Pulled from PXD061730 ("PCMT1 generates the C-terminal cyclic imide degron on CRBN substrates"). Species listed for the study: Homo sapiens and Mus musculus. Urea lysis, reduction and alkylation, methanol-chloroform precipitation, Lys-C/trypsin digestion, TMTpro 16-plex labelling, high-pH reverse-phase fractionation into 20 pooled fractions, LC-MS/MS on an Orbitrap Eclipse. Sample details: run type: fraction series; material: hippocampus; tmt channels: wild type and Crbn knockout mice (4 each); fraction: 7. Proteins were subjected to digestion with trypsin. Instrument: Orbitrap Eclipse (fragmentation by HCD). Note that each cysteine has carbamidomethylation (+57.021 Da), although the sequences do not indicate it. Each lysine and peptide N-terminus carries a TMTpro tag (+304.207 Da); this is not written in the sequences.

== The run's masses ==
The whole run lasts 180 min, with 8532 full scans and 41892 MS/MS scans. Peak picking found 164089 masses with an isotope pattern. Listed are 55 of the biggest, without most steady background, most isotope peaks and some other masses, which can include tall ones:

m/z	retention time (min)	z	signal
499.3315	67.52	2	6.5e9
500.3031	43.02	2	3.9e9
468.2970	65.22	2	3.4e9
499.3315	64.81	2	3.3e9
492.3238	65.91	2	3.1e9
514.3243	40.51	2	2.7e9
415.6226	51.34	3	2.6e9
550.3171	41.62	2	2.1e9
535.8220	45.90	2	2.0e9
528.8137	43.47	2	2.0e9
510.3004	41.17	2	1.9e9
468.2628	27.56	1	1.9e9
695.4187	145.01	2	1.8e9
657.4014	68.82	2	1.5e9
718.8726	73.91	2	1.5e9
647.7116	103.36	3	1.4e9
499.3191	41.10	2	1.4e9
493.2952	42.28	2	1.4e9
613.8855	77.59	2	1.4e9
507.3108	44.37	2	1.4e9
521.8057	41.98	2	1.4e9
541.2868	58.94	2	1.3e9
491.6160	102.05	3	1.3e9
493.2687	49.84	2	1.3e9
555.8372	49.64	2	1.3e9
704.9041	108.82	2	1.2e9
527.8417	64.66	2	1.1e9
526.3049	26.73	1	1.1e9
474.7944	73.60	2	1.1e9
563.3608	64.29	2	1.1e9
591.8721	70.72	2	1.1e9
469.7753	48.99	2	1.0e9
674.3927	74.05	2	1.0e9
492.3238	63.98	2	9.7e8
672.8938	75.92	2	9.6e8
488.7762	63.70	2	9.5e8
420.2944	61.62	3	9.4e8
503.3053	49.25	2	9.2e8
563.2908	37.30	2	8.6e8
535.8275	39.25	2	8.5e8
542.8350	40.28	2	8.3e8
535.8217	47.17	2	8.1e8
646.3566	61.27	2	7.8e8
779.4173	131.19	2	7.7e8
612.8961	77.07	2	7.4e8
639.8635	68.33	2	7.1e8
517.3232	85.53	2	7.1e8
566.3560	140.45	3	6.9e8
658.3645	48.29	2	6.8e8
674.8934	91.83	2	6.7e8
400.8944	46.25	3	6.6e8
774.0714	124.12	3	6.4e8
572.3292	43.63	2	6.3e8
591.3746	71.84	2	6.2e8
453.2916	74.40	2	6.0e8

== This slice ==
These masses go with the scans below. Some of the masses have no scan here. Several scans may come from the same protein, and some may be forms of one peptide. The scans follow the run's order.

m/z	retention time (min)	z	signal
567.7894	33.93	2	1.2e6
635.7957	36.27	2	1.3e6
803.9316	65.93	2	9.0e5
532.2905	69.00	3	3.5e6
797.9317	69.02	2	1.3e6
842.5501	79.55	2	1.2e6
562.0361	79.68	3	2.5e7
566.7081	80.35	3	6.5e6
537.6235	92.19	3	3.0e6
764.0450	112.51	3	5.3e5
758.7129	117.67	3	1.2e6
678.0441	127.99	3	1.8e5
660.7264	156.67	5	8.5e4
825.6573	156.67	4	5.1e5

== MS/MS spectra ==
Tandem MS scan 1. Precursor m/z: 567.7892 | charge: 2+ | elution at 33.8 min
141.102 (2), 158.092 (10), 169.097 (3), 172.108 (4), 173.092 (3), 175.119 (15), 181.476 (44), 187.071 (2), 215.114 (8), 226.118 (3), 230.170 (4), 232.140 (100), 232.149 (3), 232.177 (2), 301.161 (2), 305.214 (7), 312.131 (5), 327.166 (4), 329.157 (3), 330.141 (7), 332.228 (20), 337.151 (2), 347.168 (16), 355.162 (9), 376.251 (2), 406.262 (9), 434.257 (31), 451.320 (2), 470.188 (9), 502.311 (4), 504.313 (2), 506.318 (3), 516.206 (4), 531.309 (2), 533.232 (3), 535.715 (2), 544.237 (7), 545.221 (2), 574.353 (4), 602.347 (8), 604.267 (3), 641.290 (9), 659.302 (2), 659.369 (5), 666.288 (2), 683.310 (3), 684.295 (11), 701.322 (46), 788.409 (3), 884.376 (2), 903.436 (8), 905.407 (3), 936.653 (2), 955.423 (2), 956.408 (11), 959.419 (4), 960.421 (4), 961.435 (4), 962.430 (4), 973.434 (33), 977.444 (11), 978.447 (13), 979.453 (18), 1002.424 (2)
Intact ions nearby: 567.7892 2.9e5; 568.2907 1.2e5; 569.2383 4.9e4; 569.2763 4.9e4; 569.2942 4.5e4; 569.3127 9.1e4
Assignments: 175.119 y1 +R, 232.140 y2 +G, 347.168 y3 +N[Deamidated], 533.232 y5 +GE, 604.267 y6 +A, 701.322 y7 +P, 434.257 b1 +E, 531.309 b2 +P, 602.347 b3 +A, 659.369 b4 +G, 788.409 b5 +E, 903.436 b6 +N[Deamidated], 158.092 y1-NH3, 215.114 y2-NH3, 329.157 y3-H2O, 330.141 y3-NH3, 516.206 y5-NH3, 683.310 y7-H2O, 684.295 y7-NH3, 406.262 a1, 574.353 a3, 141.102 internal-PA-CO, 169.097 internal-PA, 187.071 internal-GE, 226.118 internal-PAG, 355.162 internal-PAGE, 470.188 internal-PAGEN[Deamidated], 305.214 whole tag
Suggested sequence: EPAGEN[Deamidated]GR
Reliability: secure
Source protein: NADPH--cytochrome P450 reductase (Por, P37040)

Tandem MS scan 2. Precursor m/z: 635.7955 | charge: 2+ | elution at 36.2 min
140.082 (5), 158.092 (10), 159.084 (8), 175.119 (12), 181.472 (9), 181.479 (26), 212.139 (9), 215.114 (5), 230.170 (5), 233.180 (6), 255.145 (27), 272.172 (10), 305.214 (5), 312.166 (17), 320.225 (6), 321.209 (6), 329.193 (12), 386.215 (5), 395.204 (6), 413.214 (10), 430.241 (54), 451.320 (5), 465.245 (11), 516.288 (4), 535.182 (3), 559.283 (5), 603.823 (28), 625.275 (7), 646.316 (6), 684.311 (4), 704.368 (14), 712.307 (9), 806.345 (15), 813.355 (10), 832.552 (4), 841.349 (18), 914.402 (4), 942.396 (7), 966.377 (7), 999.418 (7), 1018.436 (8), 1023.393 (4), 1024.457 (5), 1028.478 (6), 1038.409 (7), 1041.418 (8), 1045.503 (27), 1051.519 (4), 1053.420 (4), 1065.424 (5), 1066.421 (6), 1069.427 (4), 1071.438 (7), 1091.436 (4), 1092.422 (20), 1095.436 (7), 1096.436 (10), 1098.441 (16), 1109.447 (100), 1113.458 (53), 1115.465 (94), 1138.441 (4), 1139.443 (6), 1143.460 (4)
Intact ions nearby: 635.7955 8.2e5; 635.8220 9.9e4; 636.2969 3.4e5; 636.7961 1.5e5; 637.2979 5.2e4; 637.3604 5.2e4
Assignments: 175.119 y1 +R, 272.172 y2 +P, 329.193 y3 +G, 430.241 y4 +T, 559.283 y5 +E, 646.316 y6 +S, 806.345 y7 +C, 465.245 b1 +C, 625.275 b2 +C, 712.307 b3 +S, 841.349 b4 +E, 942.396 b5 +T, 999.418 b6 +G, 158.092 y1-NH3, 255.145 y2-NH3, 312.166 y3-NH3, 413.214 y4-NH3, 684.311 a3, 813.355 a4, 914.402 a5, 305.214 whole tag
Suggested sequence: CCSETGPR
Reliability: secure
Source protein: Serine/threonine-protein phosphatase 6 regulatory subunit 2 (Ppp6r2, Q8R3Q2)

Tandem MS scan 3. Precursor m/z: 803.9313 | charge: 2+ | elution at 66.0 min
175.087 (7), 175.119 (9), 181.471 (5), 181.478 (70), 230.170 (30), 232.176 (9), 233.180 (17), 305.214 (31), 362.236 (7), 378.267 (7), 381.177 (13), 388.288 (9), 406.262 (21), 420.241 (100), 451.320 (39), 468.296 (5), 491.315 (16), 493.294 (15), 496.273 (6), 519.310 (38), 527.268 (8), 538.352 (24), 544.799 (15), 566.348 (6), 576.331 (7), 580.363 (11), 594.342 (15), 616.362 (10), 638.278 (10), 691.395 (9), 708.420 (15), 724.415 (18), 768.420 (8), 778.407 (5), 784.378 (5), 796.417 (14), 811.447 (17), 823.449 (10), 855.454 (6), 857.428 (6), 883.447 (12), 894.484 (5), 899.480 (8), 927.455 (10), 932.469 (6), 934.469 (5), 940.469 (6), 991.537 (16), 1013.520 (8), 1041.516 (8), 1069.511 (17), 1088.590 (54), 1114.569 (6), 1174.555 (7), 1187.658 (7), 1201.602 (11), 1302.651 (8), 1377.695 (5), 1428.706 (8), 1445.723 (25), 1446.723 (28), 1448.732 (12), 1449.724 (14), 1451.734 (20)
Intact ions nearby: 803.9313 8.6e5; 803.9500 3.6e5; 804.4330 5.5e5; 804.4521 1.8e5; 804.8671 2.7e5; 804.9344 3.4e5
Assignments: 451.320 y1 +K, 538.352 y2 +S, 724.415 y4 +GE, 811.447 y5 +S, 1013.520 y6 +W[Oxidation], 1114.569 y7 +T, 1201.602 y8 +S, 406.262 b1 +T, 493.294 b2 +S, 594.342 b3 +T, 796.417 b4 +W[Oxidation], 883.447 b5 +S, 940.469 b6 +G, 1069.511 b7 +E, 576.331 b3-H2O, 778.407 b4-H2O, 378.267 a1, 566.348 a3, 768.420 a4, 855.454 a5, 1041.516 a7, 305.214 whole tag
Suggested sequence: TSTW[Oxidation]SGESK
Reliability: probable
Source protein: Nucleolin (Ncl, P09405)

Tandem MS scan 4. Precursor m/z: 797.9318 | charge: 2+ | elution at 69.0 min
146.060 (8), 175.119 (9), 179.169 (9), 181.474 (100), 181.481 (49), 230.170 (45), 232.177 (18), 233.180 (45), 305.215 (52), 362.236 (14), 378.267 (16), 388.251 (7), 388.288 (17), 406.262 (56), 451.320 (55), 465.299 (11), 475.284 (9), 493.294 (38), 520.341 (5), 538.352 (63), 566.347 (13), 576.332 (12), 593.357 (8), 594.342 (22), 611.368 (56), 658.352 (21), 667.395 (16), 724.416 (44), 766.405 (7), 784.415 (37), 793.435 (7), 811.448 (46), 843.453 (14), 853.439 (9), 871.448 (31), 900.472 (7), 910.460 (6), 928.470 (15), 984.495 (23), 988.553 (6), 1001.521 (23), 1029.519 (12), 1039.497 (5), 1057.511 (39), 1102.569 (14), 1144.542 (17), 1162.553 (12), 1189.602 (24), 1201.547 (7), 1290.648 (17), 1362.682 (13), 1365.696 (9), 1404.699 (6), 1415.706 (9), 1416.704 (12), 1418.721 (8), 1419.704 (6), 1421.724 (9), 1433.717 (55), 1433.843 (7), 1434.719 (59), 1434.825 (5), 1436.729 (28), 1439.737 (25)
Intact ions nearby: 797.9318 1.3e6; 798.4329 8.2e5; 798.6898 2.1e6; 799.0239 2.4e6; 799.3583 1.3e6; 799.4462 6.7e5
Against scan 3, this peptide measures about 12.00 Da lighter. The peaks in common include that scan's b1, b2, b3, y1, y2, y4 and y5. Moved by the same mass: that scan's b4 to 784.415, b5 to 871.448, b6 to 928.470, b7 to 1057.511, y6 to 1001.521.
Assignments: 451.320 y1 +K, 538.352 y2 +S, 667.395 y3 +E, 724.416 y4 +G, 811.448 y5 +S, 1001.521 y6 +W[Trp->Kynurenin], 1102.569 y7 +T, 1189.602 y8 +S, 406.262 b1 +T, 493.294 b2 +S, 594.342 b3 +T, 784.415 b4 +W[Trp->Kynurenin], 871.448 b5 +S, 928.470 b6 +G, 1057.511 b7 +E, 1144.542 b8 +S, 520.341 y2-H2O, 793.435 y5-H2O, 984.495 y6-NH3, 475.284 b2-H2O, 576.332 b3-H2O, 766.405 b4-H2O, 853.439 b5-H2O, 910.460 b6-H2O, 1039.497 b7-H2O, 378.267 a1, 465.299 a2, 566.347 a3, 843.453 a5, 900.472 a6, 1029.519 a7, 305.215 whole tag
Suggested sequence: TSTW[Trp->Kynurenin]SGESK
Reliability: probable
Source protein: Nucleolin (Ncl, P09405)

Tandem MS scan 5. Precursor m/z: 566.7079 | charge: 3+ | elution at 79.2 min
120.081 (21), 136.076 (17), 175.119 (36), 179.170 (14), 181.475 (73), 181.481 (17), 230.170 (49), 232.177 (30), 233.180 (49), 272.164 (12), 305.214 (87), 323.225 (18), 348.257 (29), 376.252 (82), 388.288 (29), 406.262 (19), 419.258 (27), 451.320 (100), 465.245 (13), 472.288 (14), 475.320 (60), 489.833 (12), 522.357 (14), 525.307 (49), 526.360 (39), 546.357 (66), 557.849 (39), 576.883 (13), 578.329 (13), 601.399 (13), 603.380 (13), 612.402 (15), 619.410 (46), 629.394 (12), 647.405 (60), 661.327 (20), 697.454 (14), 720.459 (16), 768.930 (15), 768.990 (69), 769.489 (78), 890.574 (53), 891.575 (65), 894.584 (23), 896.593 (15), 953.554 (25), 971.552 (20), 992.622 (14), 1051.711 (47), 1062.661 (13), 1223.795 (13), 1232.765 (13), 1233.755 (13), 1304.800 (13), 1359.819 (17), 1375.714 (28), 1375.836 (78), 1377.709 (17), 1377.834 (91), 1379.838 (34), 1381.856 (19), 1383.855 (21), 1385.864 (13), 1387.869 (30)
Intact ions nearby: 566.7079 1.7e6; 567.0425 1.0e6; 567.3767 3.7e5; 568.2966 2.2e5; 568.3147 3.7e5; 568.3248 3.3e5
Assignments: 451.320 y1 +K, 1051.711 y4 +PAK, 526.360 y4²⁺, 576.883 y5²⁺ +T, 1223.795 y6 +A, 612.402 y6²⁺, 376.252 b1 +A, 475.320 b2 +V, 546.357 b3 +A, 647.405 b4 +T, 629.394 b4-H2O, 348.257 a1, 619.410 a4, 601.399 internal-PAK, 305.214 whole tag
Suggested sequence: AVATPAKK
Reliability: secure
Source protein: Nucleolin (Ncl, P09405)

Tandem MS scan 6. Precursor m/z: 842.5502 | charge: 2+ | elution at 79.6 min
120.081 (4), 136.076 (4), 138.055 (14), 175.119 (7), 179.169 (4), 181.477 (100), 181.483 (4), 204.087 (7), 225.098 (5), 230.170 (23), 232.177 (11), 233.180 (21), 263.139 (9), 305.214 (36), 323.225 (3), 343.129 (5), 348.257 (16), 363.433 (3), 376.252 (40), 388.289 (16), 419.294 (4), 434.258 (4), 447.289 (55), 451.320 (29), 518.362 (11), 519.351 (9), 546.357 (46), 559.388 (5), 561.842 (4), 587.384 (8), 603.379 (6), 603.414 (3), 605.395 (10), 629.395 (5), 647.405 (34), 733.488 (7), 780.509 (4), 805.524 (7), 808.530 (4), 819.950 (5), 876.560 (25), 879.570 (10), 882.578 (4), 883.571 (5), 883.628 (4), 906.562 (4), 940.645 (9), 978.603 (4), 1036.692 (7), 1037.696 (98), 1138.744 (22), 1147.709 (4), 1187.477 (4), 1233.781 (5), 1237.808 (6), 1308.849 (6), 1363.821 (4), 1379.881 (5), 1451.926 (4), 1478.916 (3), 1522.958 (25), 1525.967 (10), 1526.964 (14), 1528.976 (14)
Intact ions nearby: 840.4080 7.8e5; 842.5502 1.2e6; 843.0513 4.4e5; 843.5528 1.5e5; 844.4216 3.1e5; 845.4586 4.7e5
Assignments: 451.320 y1 +K, 883.628 y2 +K, 940.645 y3 +G, 1037.696 y4 +P, 519.351 y4²⁺, 1138.744 y5 +T, 1237.808 y6 +V, 1308.849 y7 +A, 376.252 b1 +A, 447.289 b2 +A, 546.357 b3 +V, 647.405 b4 +T, 1233.781 b7 +PGK, 629.395 b4-H2O, 348.257 a1, 419.294 a2, 518.362 a3, 587.384 internal-PGK, 305.214 whole tag
Suggested sequence: AAVTPGKK
Reliability: secure
Source protein: Nucleolin (Ncl, P09405)

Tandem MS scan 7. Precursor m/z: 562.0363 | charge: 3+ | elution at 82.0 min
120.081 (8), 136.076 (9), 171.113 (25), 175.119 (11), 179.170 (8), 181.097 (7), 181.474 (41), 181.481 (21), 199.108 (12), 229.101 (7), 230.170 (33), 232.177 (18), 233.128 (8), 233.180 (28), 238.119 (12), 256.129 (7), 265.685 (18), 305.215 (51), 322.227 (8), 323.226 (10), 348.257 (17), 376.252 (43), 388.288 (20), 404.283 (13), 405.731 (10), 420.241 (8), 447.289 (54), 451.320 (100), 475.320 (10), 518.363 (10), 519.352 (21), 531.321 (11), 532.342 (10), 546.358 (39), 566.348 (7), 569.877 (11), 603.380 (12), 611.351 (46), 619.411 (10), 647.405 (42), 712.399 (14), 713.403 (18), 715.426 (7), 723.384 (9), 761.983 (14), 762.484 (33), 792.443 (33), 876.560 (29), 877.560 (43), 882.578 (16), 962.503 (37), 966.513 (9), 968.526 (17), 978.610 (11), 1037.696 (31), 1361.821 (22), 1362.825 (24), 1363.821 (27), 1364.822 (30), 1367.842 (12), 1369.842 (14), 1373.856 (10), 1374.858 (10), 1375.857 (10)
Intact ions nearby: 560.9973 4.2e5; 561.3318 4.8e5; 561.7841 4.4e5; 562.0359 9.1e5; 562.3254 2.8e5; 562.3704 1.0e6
Same neutral mass as scan 6, at another charge, but 2 min later. Recurring here: scan 6's b1, b2, b3, b4, y1, y4 and y4²⁺.
Assignments: 451.320 y1 +K, 1037.696 y4 +PGK, 519.352 y4²⁺, 569.877 y5²⁺ +T, 619.411 y6²⁺ +V, 376.252 b1 +A, 447.289 b2 +A, 546.358 b3 +V, 647.405 b4 +T, 348.257 a1, 518.363 a3, 238.119 internal-TPG-H2O, 256.129 internal-TPG, 305.215 whole tag
Suggested sequence: AAVTPGKK
Reliability: secure
Source protein: Nucleolin (Ncl, P09405)

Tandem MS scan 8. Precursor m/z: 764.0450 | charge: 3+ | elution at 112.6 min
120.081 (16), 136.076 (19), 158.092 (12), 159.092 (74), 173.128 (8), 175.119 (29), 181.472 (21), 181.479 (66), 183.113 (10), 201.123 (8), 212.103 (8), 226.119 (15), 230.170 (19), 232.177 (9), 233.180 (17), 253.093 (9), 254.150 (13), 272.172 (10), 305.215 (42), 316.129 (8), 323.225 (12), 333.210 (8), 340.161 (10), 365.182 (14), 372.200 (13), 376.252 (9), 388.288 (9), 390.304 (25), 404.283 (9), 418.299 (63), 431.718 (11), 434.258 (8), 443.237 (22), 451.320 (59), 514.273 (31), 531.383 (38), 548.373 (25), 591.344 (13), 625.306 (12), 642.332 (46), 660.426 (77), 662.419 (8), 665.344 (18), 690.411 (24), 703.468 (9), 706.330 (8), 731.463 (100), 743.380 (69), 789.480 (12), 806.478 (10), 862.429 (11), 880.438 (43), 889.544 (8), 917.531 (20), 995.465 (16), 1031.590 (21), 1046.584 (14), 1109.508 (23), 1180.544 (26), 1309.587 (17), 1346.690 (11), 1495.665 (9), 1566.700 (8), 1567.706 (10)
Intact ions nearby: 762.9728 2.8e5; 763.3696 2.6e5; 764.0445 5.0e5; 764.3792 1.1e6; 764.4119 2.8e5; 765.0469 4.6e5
Assignments: 175.119 y1 +R, 706.330 y7, 418.299 b1 +I, 531.383 b2 +L, 660.426 b3 +E, 731.463 b4 +A, 1046.584 b6 +WE, 1346.690 b9 +AND, 158.092 y1-NH3, 372.200 y4-CH4SO, 443.237 y5-CH4SO, 514.273 y6-CH4SO, 642.332 y7-CH4SO, 743.380 y8-CH4SO, 880.438 y9-CH4SO, 995.465 y10-CH4SO, 1109.508 y11-CH4SO, 1180.544 y12-CH4SO, 1309.587 y13-CH4SO, 1495.665 y14-CH4SO, 1566.700 y15-CH4SO, 390.304 a1, 703.468 a4, 159.092 imm(W), 305.215 whole tag, 1567.706 y15-CH4SO M+1
Suggested sequence: ILEAWEANDHTQAAGGM[Oxidation]R
Reliability: secure
Source protein: Serine/threonine-protein phosphatase 6 regulatory subunit 2 (Ppp6r2, Q8R3Q2)

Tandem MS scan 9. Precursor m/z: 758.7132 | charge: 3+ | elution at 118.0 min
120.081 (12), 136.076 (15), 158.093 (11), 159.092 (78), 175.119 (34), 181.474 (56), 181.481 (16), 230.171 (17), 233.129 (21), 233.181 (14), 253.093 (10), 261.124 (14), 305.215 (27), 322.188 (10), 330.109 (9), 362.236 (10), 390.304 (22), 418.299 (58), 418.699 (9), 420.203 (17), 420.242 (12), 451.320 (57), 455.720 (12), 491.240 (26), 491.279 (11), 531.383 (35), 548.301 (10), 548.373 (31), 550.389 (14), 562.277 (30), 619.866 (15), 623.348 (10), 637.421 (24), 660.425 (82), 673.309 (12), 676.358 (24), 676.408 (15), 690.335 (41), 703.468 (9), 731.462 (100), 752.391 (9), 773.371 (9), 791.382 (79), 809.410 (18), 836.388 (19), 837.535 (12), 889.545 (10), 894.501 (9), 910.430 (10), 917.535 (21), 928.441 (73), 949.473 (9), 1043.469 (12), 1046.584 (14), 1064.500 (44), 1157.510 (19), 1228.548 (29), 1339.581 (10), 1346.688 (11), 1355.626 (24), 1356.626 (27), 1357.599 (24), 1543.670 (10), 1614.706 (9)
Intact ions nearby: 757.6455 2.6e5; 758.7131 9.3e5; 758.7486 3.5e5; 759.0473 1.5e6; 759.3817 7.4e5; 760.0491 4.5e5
Compared with scan 8, this peptide measures about 16.00 Da lighter. Shared peaks include that scan's b1, b2, b3, b4, b6, b9 and y1. Shifted by that mass: that scan's y7 to 690.335.
Assignments: 175.119 y1 +R, 420.203 y4 +GGM, 491.240 y5 +A, 562.277 y6 +A, 690.335 y7 +Q, 791.382 y8 +T, 928.441 y9 +H, 1043.469 y10 +D, 1157.510 y11 +N, 1228.548 y12 +A, 1357.599 y13 +E, 1543.670 y14 +W, 1614.706 y15 +A, 418.299 b1 +I, 531.383 b2 +L, 660.425 b3 +E, 731.462 b4 +A, 917.535 b5 +W, 1046.584 b6 +E, 1346.688 b9 +AND, 158.093 y1-NH3, 673.309 y7-NH3, 773.371 y8-H2O, 910.430 y9-H2O, 455.720 y9-H2O²⁺, 1339.581 y13-H2O, 390.304 a1, 703.468 a4, 889.545 a5, 253.093 internal-DH, 159.092 imm(W), 305.215 whole tag
Suggested sequence: ILEAWEANDHTQAAGGMR
Reliability: secure
Source protein: Serine/threonine-protein phosphatase 6 regulatory subunit 2 (Ppp6r2, Q8R3Q2)
Another precursor seems to contribute: DAGQCIDPYITVSVK/3 at m/z 758.75, with 451.320 y1, 491.279 b2, 548.301 b3, 550.389 y2, 637.421 y3, 676.358 b4, 836.388 b5, 837.535 y5, 949.473 b6, 1064.500 b7

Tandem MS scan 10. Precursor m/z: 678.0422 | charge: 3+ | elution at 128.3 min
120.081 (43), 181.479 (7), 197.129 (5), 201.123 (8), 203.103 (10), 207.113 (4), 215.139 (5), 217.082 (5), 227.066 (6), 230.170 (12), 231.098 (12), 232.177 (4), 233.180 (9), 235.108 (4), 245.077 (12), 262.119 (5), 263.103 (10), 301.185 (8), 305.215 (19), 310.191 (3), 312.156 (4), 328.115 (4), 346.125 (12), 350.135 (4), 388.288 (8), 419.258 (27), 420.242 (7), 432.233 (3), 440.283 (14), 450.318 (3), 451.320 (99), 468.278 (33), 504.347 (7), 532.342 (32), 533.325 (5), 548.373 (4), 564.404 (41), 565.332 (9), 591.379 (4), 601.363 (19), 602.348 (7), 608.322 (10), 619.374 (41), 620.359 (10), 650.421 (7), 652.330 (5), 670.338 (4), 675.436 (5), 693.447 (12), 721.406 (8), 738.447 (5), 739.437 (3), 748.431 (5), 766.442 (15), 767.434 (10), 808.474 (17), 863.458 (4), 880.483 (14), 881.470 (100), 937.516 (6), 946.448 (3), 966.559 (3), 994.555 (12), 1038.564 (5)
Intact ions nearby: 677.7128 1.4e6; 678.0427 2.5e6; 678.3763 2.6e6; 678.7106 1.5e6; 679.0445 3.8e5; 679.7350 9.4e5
Assignments: 451.320 y1 +K, 564.404 y2 +L, 693.447 y3 +E, 808.474 y4 +D, 937.516 y5 +E, 1038.564 y6 +T, 419.258 b1 +N, 532.342 b2 +L, 619.374 b3 +S, 766.442 b4 +F, 881.470 b5 +N[Deamidated], 994.555 b6 +I, 675.436 y3-H2O, 601.363 b3-H2O, 602.348 b3-NH3, 748.431 b4-H2O, 863.458 b5-H2O, 504.347 a2, 591.379 a3, 738.447 a4, 966.559 a6, 197.129 internal-IT-H2O, 201.123 internal-LS, 203.103 internal-TE-CO, 207.113 internal-SF-CO, 215.139 internal-IT, 217.082 internal-ED-CO, 227.066 internal-ED-H2O, 231.098 internal-TE, 235.108 internal-SF, 245.077 internal-ED, 263.103 internal-FN[Deamidated], 328.115 internal-TED-H2O, 346.125 internal-TED, 350.135 internal-SFN[Deamidated], 120.081 imm(F), 305.215 whole tag
Suggested sequence: NLSFN[Deamidated]ITEDELK
Reliability: secure
Source protein: Nucleolin (Ncl, P09405)

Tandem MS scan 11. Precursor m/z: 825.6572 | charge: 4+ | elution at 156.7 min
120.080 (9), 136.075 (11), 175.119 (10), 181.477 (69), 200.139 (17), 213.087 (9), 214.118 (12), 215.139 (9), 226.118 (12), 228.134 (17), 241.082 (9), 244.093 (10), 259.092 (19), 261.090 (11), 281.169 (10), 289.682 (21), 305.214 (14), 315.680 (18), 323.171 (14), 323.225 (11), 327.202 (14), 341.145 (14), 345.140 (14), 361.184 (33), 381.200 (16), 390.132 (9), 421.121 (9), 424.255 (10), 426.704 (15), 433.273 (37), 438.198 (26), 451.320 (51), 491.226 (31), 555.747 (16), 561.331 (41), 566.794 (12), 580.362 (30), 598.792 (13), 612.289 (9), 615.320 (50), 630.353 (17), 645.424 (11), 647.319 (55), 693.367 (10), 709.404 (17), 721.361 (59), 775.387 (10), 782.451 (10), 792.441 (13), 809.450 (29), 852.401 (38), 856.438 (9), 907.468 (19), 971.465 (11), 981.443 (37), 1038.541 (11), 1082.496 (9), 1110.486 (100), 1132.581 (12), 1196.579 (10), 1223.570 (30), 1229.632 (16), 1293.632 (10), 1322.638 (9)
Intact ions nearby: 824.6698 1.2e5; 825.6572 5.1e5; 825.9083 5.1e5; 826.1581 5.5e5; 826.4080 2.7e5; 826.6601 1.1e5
Assignments: 451.320 y1 +K, 580.362 y2 +E, 709.404 y3 +E, 856.438 y4 +M[Oxidation], 971.465 y5 +D, 1196.579 y7 +PQ, 598.792 y7²⁺, 1293.632 y8 +P, 647.319 y8²⁺, 433.273 b1 +Q, 561.331 b2 +Q, 721.361 b3 +C, 852.401 b4 +M, 981.443 b5 +E, 1110.486 b6 +E, 1223.570 b7 +L, 1322.638 b8 +V, 792.441 y4-CH4SO, 907.468 y5-CH4SO, 1082.496 y6-NH3, 1132.581 y7-CH4SO, 566.794 y7-CH4SO²⁺, 1229.632 y8-CH4SO, 615.320 y8-CH4SO²⁺, 693.367 a3, 200.139 internal-NL-CO, 213.087 internal-DP, 214.118 internal-VN, 215.139 internal-IT, 226.118 internal-PQ, 228.134 internal-NL, 241.082 internal-EE-H2O, 244.093 internal-QD, 259.092 internal-EE, 261.090 internal-ME, 323.171 internal-PPQ, 327.202 internal-LVN, 341.145 internal-QDP, 345.140 internal-TQD, 390.132 internal-MEE, 421.121 internal-CME, 438.198 internal-QDPP, 305.214 whole tag
Suggested sequence: QQCMEELVNLITQDPPQDM[Oxidation]EEK
Reliability: secure
Source protein: Serine/threonine-protein phosphatase 6 regulatory subunit 2 (Ppp6r2, Q8R3Q2)

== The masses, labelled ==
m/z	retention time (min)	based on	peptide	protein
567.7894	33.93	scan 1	EPAGEN[Deamidated]GR	Por
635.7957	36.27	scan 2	CCSETGPR	Ppp6r2
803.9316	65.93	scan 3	TSTW[Oxidation]SGESK	Ncl
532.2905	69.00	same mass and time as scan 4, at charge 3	TSTW[Trp->Kynurenin]SGESK	Ncl
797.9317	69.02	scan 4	TSTW[Trp->Kynurenin]SGESK	Ncl
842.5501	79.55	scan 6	AAVTPGKK	Ncl
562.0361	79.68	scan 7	AAVTPGKK	Ncl
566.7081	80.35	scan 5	AVATPAKK	Ncl
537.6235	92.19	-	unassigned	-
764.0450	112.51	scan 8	ILEAWEANDHTQAAGGM[Oxidation]R	Ppp6r2
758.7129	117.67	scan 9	ILEAWEANDHTQAAGGMR	Ppp6r2
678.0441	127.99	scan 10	NLSFN[Deamidated]ITEDELK	Ncl
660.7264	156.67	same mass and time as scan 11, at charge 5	QQCMEELVNLITQDPPQDM[Oxidation]EEK	Ppp6r2
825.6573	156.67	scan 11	QQCMEELVNLITQDPPQDM[Oxidation]EEK	Ppp6r2

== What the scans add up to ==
- Scans 2, 8, 9 and 11: 3 peptides of Serine/threonine-protein phosphatase 6 regulatory subunit 2 (Ppp6r2, Q8R3Q2). These scans cover residues 51-72, 458-475 and 736-743 of its 923 residues.
- Scans 3, 4, 5, 6, 7 and 10: 4 peptides of Nucleolin (Ncl, P09405). These scans cover residues 81-96, 401-412 and 479-487 of its 707 residues.